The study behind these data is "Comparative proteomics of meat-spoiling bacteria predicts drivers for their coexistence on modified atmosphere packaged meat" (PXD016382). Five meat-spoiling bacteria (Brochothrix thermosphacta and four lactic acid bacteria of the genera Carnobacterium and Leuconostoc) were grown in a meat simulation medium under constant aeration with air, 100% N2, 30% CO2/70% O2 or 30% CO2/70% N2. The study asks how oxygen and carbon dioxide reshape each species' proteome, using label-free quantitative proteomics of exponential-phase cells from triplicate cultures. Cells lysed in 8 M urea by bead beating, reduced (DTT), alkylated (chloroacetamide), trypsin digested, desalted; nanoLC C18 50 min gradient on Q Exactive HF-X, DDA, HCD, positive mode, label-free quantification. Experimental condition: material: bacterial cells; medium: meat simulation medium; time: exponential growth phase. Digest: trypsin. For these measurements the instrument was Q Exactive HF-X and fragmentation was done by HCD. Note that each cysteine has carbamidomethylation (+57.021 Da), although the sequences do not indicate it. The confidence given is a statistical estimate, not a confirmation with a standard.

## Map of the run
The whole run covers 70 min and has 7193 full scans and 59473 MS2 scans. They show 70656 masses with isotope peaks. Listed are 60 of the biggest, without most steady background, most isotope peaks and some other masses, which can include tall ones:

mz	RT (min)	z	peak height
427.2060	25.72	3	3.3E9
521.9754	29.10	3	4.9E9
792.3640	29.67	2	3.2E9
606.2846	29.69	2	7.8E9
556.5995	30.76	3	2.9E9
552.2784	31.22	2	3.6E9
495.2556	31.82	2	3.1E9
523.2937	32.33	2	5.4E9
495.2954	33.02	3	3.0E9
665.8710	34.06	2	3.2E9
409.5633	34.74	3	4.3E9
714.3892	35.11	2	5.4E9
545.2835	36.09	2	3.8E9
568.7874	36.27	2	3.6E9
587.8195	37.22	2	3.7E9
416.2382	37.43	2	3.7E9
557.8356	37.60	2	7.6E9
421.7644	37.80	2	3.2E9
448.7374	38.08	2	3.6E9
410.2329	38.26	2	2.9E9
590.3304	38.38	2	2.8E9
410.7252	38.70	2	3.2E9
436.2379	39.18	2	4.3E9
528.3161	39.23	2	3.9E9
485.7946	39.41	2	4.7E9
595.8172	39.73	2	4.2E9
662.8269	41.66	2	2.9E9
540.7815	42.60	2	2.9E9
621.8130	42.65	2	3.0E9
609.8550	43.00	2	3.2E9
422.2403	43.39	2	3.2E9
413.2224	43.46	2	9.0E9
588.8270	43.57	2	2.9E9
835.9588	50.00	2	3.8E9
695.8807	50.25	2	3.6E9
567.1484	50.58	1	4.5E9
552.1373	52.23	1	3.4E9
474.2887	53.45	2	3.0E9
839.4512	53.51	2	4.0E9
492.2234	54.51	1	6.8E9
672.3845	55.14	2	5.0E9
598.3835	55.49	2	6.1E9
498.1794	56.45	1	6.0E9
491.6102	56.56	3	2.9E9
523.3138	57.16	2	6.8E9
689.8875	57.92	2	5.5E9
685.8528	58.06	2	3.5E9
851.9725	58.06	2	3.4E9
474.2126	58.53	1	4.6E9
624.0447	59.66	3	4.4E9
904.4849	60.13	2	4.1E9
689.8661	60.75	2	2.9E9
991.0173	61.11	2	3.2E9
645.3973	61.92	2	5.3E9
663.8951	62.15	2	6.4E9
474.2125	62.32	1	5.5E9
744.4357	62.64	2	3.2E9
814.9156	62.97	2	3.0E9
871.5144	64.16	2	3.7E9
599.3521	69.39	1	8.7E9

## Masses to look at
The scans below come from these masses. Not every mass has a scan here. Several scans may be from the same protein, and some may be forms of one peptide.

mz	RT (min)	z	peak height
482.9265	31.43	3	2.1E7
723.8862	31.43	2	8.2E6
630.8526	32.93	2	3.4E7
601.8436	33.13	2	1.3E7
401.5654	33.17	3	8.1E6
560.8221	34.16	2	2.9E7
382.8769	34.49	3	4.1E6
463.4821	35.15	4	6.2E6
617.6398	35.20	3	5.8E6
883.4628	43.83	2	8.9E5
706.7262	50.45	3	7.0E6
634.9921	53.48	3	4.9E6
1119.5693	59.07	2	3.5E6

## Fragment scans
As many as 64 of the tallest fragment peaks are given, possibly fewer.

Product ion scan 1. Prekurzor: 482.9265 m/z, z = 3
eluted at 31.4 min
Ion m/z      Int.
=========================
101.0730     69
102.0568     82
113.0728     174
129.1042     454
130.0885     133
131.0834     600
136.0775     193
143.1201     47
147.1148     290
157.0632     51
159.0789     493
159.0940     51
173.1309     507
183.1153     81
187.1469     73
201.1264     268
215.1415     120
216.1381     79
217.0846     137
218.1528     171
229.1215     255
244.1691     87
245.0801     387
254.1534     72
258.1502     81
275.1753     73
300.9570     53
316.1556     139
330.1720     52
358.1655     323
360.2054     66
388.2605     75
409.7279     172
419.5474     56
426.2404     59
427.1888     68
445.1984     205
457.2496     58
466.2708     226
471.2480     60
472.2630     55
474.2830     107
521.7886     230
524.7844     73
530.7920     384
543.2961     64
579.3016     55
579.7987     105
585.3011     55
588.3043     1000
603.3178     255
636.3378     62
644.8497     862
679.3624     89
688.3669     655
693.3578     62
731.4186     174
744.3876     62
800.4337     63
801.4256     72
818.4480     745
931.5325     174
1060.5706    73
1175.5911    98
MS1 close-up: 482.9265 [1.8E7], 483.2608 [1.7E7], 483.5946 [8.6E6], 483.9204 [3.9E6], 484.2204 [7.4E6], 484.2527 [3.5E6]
Top hit: ASLDEISKEQQAK, probability 99%
Protein: Murein transglycosylase (CKN69_07065, A0A7Z8CYL9)
Fragment annotation: 588.3043 -> y10^2+; 644.8497 -> y11^2+; 818.4480 -> y7; 688.3669 -> y12^2+; 131.0834 -> a2; 159.0789 -> b2; 129.1042 -> y1-18; 245.0801 -> int(DE); 530.7920 -> y9^2+; 358.1655 -> int(LDE); 147.1148 -> y1; 201.1264 -> y2-17; 603.3178 -> y5; 229.1215 -> int(LD); 521.7886 -> y9-18^2+; 466.2708 -> y8^2+; 445.1984 -> int(SLDE); 731.4186 -> y6; 931.5325 -> y8; 409.7279 -> y7^2+; 218.1528 -> y2; 316.1556 -> int(SLD); 217.0846 -> int(DE-28); 130.0885 -> y1-17; 579.7987 -> y10-17^2+; 679.3624 -> y12-18^2+; 244.1691 -> a3; 102.0568 -> E immonium; 258.1502 -> int(KE); 216.1381 -> int(SK); 1060.5706 -> y9; 801.4256 -> y7-17; 254.1534 -> b3-18; 101.0730 -> Q immonium; 800.4337 -> y7-18; 636.3378 -> y11-17^2+; 471.2480 -> int(LDEI); 457.2496 -> y4-17; 585.3011 -> y5-18; 579.3016 -> y10-18^2+; 330.1720 -> int(EIS)

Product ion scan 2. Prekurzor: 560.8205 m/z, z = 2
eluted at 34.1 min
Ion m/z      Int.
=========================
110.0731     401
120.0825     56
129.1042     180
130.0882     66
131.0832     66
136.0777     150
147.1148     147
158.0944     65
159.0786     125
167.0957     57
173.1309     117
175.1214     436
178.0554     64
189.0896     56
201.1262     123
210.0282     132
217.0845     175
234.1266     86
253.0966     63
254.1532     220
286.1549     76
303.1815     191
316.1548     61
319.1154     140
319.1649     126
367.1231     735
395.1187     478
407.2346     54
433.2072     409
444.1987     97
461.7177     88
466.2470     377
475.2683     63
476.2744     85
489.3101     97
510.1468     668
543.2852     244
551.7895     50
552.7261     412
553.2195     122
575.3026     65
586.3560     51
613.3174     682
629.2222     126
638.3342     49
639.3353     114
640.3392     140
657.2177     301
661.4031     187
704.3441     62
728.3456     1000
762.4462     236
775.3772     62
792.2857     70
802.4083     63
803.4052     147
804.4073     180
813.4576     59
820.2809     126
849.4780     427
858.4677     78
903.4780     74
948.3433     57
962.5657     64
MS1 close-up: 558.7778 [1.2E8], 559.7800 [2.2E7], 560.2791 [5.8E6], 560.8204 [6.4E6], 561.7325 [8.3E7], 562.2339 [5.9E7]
Top hit: ASLSTTATQIK, probability 90%
Protein: Murein transglycosylase (CKN69_07065, A0A7Z8CYL9)
Fragment annotation: 849.4780 -> y8; 543.2852 -> b6-18; 762.4462 -> y7; 254.1532 -> b3-18; 661.4031 -> y6; 129.1042 -> y1-18; 147.1148 -> y1; 159.0786 -> b2; 489.3101 -> y4; 130.0882 -> y1-17; 131.0832 -> a2; 962.5657 -> y9

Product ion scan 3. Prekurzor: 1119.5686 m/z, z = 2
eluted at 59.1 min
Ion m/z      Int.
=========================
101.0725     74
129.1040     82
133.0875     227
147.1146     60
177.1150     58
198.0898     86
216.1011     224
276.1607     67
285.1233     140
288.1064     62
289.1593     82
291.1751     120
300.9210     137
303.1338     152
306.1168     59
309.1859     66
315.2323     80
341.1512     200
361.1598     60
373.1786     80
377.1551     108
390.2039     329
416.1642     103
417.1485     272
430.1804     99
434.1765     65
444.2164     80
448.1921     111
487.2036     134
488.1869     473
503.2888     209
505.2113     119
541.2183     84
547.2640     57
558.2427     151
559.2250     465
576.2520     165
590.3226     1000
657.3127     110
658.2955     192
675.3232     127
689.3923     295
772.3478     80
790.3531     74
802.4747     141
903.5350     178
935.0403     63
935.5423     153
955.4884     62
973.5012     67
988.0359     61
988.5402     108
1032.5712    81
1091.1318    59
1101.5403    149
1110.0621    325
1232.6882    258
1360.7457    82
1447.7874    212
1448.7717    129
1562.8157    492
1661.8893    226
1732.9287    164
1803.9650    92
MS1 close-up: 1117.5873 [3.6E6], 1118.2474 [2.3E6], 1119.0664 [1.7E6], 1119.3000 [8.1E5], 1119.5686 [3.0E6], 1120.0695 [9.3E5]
Top hit: QSSMAAVDSQISETLVSLNEK picked at isotope +1, probability 99%
Protein: Murein transglycosylase (CKN69_07065, A0A7Z8CYL9)
Fragment annotation: 590.3226 -> y5; 1562.8157 -> y14; 488.1869 -> b5-17; 559.2250 -> b6-17; 390.2039 -> y3; 1110.0621 -> precursor-18^2+; 689.3923 -> y6; 417.1485 -> b4-17; 1232.6882 -> y11; 1661.8893 -> y15; 216.1011 -> b2; 1447.7874 -> y13; 503.2888 -> y4; 658.2955 -> b7-17; 903.5350 -> y8; 576.2520 -> b6; 1732.9287 -> y16; 303.1338 -> b3; 558.2427 -> b6-18; 802.4747 -> y7; 285.1233 -> b3-18; 487.2036 -> b5-18; 675.3232 -> b7; 505.2113 -> b5; 657.3127 -> b7-18; 377.1551 -> int(SSMA); 416.1642 -> b4-18; 1803.9650 -> y17; 198.0898 -> b2-18; 1360.7457 -> y12; 129.1040 -> y1-18; 1032.5712 -> y9; 444.2164 -> int(DSQI); 772.3478 -> b8-18; 373.1786 -> y3-17; 101.0725 -> a1; 790.3531 -> b8; 276.1607 -> y2; 434.1765 -> b4; 288.1064 -> int(SSM-18); 361.1598 -> int(SMAA); 147.1146 -> y1; 306.1168 -> int(SSM)

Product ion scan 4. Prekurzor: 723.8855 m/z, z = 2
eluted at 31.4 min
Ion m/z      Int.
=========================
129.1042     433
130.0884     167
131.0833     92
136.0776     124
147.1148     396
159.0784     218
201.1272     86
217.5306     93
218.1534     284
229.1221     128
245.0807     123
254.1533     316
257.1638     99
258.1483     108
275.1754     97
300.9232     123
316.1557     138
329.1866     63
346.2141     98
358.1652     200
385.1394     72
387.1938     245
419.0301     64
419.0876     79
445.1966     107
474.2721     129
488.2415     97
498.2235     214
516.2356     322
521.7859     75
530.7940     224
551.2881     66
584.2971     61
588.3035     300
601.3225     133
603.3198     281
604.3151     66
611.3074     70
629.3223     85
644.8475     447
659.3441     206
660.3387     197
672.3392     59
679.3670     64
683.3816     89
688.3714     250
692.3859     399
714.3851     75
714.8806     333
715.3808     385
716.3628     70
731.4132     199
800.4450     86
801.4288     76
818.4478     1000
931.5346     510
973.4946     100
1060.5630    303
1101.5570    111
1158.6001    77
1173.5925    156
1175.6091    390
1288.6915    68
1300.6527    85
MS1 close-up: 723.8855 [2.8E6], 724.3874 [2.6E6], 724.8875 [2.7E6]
The same neutral mass as scan 1, at another charge and at about the same time. The peaks in common include scan 1's y6, y7, y8, y9, y9^2+, y10^2+, y11^2+ and y12^2+.
Top hit: ASLDEISKEQQAK, probability 99%
Protein: Murein transglycosylase (CKN69_07065, A0A7Z8CYL9)
Fragment annotation: 818.4478 -> y7; 931.5346 -> y8; 644.8475 -> y11^2+; 129.1042 -> y1-18; 147.1148 -> y1; 1175.6091 -> y10; 715.3808 -> precursor-17^2+; 714.8806 -> precursor-18^2+; 516.2356 -> b5; 254.1533 -> b3-18; 1060.5630 -> y9; 588.3035 -> y10^2+; 218.1534 -> y2; 603.3198 -> y5; 688.3714 -> y12^2+; 387.1938 -> b4; 530.7940 -> y9^2+; 159.0784 -> b2; 498.2235 -> b5-18; 358.1652 -> int(LDE); 731.4132 -> y6; 130.0884 -> y1-17; 316.1557 -> int(SLD); 474.2721 -> y4; 229.1221 -> int(LD); 245.0807 -> int(DE); 1101.5570 -> b10; 258.1483 -> int(KE); 445.1966 -> int(SLDE); 973.4946 -> b9; 346.2141 -> y3; 488.2415 -> a5; 131.0833 -> a2; 201.1272 -> y2-17; 800.4450 -> y7-18; 629.3223 -> b6; 1300.6527 -> b12; 801.4288 -> y7-17; 714.3851 -> y6-17; 521.7859 -> y9-18^2+; 611.3074 -> b6-18; 716.3628 -> b7; 1288.6915 -> y11; 551.2881 -> b10^2+; 679.3670 -> y12-18^2+; 329.1866 -> y3-17

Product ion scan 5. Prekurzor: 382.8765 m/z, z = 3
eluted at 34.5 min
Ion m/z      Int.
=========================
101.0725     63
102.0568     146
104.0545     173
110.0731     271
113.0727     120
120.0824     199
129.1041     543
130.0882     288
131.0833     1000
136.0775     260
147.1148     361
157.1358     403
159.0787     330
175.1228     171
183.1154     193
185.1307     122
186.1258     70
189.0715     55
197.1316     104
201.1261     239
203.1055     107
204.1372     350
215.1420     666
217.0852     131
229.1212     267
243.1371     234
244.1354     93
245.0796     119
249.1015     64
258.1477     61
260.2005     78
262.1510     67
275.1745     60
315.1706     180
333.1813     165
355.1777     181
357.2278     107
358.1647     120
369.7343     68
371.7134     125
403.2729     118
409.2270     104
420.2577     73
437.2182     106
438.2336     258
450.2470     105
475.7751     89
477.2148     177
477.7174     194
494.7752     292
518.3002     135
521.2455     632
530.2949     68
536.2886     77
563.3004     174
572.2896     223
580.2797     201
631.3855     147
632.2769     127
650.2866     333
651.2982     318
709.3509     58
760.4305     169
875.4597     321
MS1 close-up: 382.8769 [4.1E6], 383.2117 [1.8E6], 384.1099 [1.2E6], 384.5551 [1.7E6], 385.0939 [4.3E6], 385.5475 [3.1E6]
Top hit: SALDELDKQK, probability 99%
Protein: Murein transglycosylase (CKN69_07065, A0A7Z8CYL9)
Fragment annotation: 131.0833 -> a2; 129.1041 -> y1-18; 147.1148 -> y1; 159.0787 -> b2; 875.4597 -> y7; 494.7752 -> y8^2+; 130.0882 -> y1-17; 438.2336 -> y7^2+; 760.4305 -> y6; 631.3855 -> y5; 102.0568 -> E immonium; 518.3002 -> y4; 371.7134 -> y6-18^2+; 358.1647 -> int(LDE); 403.2729 -> y3; 530.2949 -> y9^2+; 101.0725 -> Q immonium; 258.1477 -> y2-17; 275.1745 -> y2

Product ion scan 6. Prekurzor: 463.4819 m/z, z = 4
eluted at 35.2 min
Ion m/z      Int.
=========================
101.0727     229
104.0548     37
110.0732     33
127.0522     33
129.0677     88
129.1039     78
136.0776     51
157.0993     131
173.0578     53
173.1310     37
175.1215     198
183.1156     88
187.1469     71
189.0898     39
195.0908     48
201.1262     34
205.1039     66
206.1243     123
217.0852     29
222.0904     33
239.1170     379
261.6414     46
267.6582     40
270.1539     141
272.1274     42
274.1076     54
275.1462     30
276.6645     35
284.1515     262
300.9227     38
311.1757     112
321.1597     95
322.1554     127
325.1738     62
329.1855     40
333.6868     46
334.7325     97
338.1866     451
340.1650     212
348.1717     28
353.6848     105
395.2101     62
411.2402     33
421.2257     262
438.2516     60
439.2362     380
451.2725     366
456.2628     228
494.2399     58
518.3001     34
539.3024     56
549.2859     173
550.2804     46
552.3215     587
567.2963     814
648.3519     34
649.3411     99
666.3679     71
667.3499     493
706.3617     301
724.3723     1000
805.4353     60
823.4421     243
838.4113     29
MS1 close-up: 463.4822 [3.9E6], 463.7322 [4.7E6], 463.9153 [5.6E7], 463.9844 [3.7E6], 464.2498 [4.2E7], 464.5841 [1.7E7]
Top hit: TMDDNKSALDELDKQK, probability 60%
Protein: Murein transglycosylase (CKN69_07065, A0A7Z8CYL9), if the peptide is right
Fragment annotation: 129.1039 -> y1-18; 205.1039 -> a2; 104.0548 -> M immonium; 518.3001 -> y4

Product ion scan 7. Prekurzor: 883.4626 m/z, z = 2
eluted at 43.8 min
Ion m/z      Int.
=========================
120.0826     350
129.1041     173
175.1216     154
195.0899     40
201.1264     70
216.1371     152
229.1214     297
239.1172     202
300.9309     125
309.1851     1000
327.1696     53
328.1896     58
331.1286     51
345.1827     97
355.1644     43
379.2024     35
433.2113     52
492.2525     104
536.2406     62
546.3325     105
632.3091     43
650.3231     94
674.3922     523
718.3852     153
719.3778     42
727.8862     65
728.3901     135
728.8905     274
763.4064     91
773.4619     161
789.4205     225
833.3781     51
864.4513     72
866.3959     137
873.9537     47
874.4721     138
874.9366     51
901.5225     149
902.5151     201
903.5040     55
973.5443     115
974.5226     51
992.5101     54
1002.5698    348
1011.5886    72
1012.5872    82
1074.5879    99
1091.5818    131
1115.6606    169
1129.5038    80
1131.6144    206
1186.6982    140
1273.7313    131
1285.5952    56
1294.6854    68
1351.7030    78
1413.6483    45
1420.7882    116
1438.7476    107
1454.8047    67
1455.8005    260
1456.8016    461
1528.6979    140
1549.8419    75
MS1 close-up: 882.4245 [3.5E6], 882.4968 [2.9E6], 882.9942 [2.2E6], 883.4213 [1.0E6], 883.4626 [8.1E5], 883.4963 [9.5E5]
Top hit: VEVSGYGTAIAGDTGGAIK, probability 99%
Protein: Murein transglycosylase (CKN69_07065, A0A7Z8CYL9)
Fragment annotation: 229.1214 -> b2; 789.4205 -> y9; 1131.6144 -> y13; 129.1041 -> y1-18; 718.3852 -> y8; 973.5443 -> y11; 1438.7476 -> y16; 546.3325 -> y6; 1074.5879 -> y12; 1351.7030 -> y15; 201.1264 -> a2; 1294.6854 -> y14; 328.1896 -> b3

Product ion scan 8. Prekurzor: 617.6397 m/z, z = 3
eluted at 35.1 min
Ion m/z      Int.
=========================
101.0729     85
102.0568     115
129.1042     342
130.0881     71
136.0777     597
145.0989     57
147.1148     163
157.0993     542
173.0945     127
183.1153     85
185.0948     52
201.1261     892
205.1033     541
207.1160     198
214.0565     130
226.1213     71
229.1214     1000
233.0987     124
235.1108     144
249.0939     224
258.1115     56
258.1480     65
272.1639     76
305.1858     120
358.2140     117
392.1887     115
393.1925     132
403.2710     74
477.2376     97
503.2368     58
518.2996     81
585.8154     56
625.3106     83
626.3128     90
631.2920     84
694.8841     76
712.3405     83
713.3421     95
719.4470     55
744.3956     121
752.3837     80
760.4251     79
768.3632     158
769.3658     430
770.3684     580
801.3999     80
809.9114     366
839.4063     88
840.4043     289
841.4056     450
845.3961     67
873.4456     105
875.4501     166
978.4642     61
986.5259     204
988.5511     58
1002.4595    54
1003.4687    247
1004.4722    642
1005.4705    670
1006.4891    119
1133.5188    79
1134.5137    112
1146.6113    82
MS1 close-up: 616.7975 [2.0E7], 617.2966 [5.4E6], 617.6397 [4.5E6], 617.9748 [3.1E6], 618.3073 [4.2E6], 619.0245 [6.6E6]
Relative to scan 5, the neutral mass is about 704.29 Da heavier. Shared peaks include scan 5's y1, y3, y4, y6 and y7.
Top hit: TMDDNKSALDELDKQK, probability 99%
Protein: Murein transglycosylase (CKN69_07065, A0A7Z8CYL9)
Fragment annotation: 205.1033 -> a2; 809.9114 -> y14^2+; 129.1042 -> y1-18; 875.4501 -> y7; 147.1148 -> y1; 233.0987 -> b2; 102.0568 -> E immonium; 101.0729 -> Q immonium; 1146.6113 -> y10; 518.2996 -> y4; 752.3837 -> y13^2+; 801.3999 -> y14-17^2+; 760.4251 -> y6; 694.8841 -> y12^2+; 403.2710 -> y3; 130.0881 -> y1-17; 258.1480 -> y2-17; 988.5511 -> y8
Probable second peptide in the scan: TM(ox)IELDGTPNK, 2+, precursor 617.81. Ions: 249.0939 -> b2; 358.2140 -> y3; 744.3956 -> y7; 873.4456 -> y8; 986.5259 -> y9

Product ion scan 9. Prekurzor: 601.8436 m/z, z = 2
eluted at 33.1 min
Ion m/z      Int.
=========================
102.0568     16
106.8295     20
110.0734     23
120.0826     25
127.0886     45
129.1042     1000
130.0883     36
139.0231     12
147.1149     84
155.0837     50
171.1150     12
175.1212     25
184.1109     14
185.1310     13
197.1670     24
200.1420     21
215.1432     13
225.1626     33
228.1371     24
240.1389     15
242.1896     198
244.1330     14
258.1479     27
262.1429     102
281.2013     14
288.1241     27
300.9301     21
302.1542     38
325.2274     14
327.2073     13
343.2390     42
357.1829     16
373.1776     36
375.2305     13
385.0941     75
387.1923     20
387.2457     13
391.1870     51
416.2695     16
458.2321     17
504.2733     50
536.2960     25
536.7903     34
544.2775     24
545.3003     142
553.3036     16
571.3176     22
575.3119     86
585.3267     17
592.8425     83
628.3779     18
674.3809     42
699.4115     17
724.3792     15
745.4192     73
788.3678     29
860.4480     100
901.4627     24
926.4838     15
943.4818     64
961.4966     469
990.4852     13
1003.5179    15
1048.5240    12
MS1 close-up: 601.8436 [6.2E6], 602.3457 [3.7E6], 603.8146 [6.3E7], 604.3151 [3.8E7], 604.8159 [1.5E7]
Top hit: LKTDAVALEDK, probability 99%
Protein: Murein transglycosylase (CKN69_07065, A0A7Z8CYL9)
Fragment annotation: 129.1042 -> y1-18; 961.4966 -> y9; 242.1896 -> b2; 545.3003 -> y10^2+; 262.1429 -> y2; 860.4480 -> y8; 575.3119 -> y5; 147.1149 -> y1; 592.8425 -> precursor-18^2+; 745.4192 -> y7; 943.4818 -> y9-18; 391.1870 -> y3; 504.2733 -> y4; 343.2390 -> b3; 674.3809 -> y6; 373.1776 -> y3-18; 130.0883 -> y1-17; 536.7903 -> y10-17^2+; 225.1626 -> b2-17; 288.1241 -> int(TDA); 536.2960 -> y10-18^2+; 387.1923 -> int(TDAV); 628.3779 -> b6; 699.4115 -> b7; 102.0568 -> E immonium; 357.1829 -> int(DAVA); 244.1330 -> y2-18; 325.2274 -> b3-18; 185.1310 -> int(AL); 171.1150 -> int(AV)

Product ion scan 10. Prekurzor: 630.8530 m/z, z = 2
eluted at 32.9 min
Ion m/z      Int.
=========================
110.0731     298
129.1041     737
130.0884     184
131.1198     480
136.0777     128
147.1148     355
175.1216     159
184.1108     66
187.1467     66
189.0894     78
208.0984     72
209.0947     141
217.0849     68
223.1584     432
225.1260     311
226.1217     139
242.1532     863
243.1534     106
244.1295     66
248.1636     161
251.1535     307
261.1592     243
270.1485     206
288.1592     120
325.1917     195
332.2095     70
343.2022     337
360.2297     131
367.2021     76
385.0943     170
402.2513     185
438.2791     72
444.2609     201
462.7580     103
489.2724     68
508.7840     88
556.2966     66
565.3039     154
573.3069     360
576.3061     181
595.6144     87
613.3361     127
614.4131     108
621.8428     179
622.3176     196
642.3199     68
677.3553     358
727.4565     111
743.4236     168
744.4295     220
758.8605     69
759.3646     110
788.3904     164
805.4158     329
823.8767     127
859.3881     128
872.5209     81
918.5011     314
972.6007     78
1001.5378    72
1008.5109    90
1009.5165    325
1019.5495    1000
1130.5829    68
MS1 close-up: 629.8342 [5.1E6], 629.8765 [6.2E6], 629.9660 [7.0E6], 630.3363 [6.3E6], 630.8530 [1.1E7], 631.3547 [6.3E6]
Top hit: LQTLQTSEVNK, probability 99%
Protein: Murein transglycosylase (CKN69_07065, A0A7Z8CYL9)
Fragment annotation: 1019.5495 -> y9; 242.1532 -> b2; 129.1041 -> y1-18; 677.3553 -> y6; 147.1148 -> y1; 343.2022 -> b3; 805.4158 -> y7; 918.5011 -> y8; 225.1260 -> b2-17; 261.1592 -> y2; 325.1917 -> b3-18; 130.0884 -> y1-17; 576.3061 -> y5; 621.8428 -> precursor-18^2+; 788.3904 -> y7-17; 565.3039 -> y10-18^2+; 360.2297 -> y3; 189.0894 -> int(TS); 438.2791 -> b4-18; 1001.5378 -> y9-18; 217.0849 -> int(SE); 1130.5829 -> y10-17; 489.2724 -> y4; 244.1295 -> y2-17

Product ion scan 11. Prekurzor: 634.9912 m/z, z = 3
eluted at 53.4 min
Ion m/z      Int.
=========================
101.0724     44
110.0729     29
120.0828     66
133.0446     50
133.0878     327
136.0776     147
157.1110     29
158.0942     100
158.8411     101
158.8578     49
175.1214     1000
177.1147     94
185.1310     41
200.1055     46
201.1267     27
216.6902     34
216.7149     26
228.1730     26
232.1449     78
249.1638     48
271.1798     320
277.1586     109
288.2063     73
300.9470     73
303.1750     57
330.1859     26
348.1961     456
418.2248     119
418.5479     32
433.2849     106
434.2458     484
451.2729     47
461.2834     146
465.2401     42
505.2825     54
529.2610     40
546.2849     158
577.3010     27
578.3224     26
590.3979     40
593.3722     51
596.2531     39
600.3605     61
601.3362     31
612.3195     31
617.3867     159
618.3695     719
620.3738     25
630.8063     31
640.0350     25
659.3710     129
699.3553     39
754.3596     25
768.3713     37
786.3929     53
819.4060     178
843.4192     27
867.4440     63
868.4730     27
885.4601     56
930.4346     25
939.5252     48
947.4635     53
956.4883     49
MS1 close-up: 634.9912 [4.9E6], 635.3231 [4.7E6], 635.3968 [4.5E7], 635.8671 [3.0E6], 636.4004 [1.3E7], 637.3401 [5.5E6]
Top hit: IDVHFSSVAQCLQWGR, probability 99%
Protein: Murein transglycosylase (CKN69_07065, A0A7Z8CYL9)
Fragment annotation: 175.1214 -> y1; 819.4060 -> y6; 546.2849 -> y4; 659.3710 -> y5; 418.2248 -> y3; 158.0942 -> y1-17; 232.1449 -> y2; 120.0828 -> F immonium; 867.4440 -> b8-18; 885.4601 -> b8; 786.3929 -> b7; 947.4635 -> y7; 133.0446 -> C(cam) immonium; 956.4883 -> b9; 101.0724 -> Q immonium; 529.2610 -> y4-17; 699.3553 -> b6; 768.3713 -> b7-18; 612.3195 -> b5; 157.1110 -> y1-18; 110.0729 -> H immonium; 201.1267 -> a2; 330.1859 -> y5^2+; 930.4346 -> y7-17

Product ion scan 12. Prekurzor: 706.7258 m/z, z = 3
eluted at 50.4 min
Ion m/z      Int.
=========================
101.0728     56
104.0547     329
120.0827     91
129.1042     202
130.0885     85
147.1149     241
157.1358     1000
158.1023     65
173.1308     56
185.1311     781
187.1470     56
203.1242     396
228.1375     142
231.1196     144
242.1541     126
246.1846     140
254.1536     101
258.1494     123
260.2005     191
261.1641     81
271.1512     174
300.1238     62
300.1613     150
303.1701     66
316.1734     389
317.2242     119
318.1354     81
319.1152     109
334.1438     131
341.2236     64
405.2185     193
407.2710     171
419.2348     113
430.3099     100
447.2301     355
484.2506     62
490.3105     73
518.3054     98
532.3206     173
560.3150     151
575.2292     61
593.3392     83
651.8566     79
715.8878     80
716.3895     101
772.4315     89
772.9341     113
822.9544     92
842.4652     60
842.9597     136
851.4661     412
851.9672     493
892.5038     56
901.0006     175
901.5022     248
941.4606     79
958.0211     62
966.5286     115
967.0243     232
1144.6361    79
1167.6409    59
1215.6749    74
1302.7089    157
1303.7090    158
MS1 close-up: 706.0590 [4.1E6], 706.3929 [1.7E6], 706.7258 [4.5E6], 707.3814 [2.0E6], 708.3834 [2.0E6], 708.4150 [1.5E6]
Top hit: AIMVGTLQSADNDKLELAVK picked at isotope +2, probability 99%
Protein: Murein transglycosylase (CKN69_07065, A0A7Z8CYL9)
Fragment annotation: 157.1358 -> a2; 185.1311 -> b2; 851.9672 -> y16^2+ M+1; 851.4661 -> y16^2+; 203.1242 -> int(MV-28); 316.1734 -> b3; 104.0547 -> M immonium; 901.5022 -> b9; 147.1149 -> y1; 967.0243 -> y18^2+ M+1; 129.1042 -> y1-18; 901.0006 -> y17^2+; 1303.7090 -> y12 M+1; 1302.7089 -> y12; 231.1196 -> int(MV); 246.1846 -> y2; 842.9597 -> y16-17^2+; 242.1541 -> int(LQ); 258.1494 -> int(VGT); 317.2242 -> y3; 966.5286 -> y18^2+; 772.9341 -> y14^2+ M+1; 716.3895 -> y13^2+ M+1; 430.3099 -> y4; 822.9544 -> y15^2+; 772.4315 -> y14^2+; 130.0885 -> y1-17; 715.8878 -> y13^2+; 651.8566 -> y12^2+; 1144.6361 -> y10; 1215.6749 -> y11; 842.4652 -> y16-18^2+; 101.0728 -> Q immonium

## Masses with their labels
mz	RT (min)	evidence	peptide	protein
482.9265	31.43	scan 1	ASLDEISKEQQAK	Murein transglycosylase (A0A7Z8CYL9)
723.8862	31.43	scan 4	ASLDEISKEQQAK	Murein transglycosylase (A0A7Z8CYL9)
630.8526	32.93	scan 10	LQTLQTSEVNK	Murein transglycosylase (A0A7Z8CYL9)
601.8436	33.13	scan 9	LKTDAVALEDK	Murein transglycosylase (A0A7Z8CYL9)
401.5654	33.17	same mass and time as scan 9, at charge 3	LKTDAVALEDK	Murein transglycosylase (A0A7Z8CYL9)
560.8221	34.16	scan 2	ASLSTTATQIK	Murein transglycosylase (A0A7Z8CYL9)
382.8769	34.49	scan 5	SALDELDKQK	Murein transglycosylase (A0A7Z8CYL9)
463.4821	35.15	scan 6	TMDDNKSALDELDKQK (uncertain)	Murein transglycosylase (A0A7Z8CYL9), if the peptide is right
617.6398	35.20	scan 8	TMDDNKSALDELDKQK	Murein transglycosylase (A0A7Z8CYL9)
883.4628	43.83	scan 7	VEVSGYGTAIAGDTGGAIK	Murein transglycosylase (A0A7Z8CYL9)
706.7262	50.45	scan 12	AIMVGTLQSADNDKLELAVK picked at isotope +2	Murein transglycosylase (A0A7Z8CYL9)
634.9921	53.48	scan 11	IDVHFSSVAQCLQWGR	Murein transglycosylase (A0A7Z8CYL9)
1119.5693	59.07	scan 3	QSSMAAVDSQISETLVSLNEK picked at isotope +1	Murein transglycosylase (A0A7Z8CYL9)

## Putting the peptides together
- Scans 1, 2, 3, 4, 5, 7, 8, 9, 10, 11 and 12: 10 peptides of Murein transglycosylase (CKN69_07065, A0A7Z8CYL9). These scans cover residues 18-51, 67-77, 94-104, 123-142, 154-164, 185-200, 307-325 and 329-344 of its 353 residues. Scan 6 may belong here too.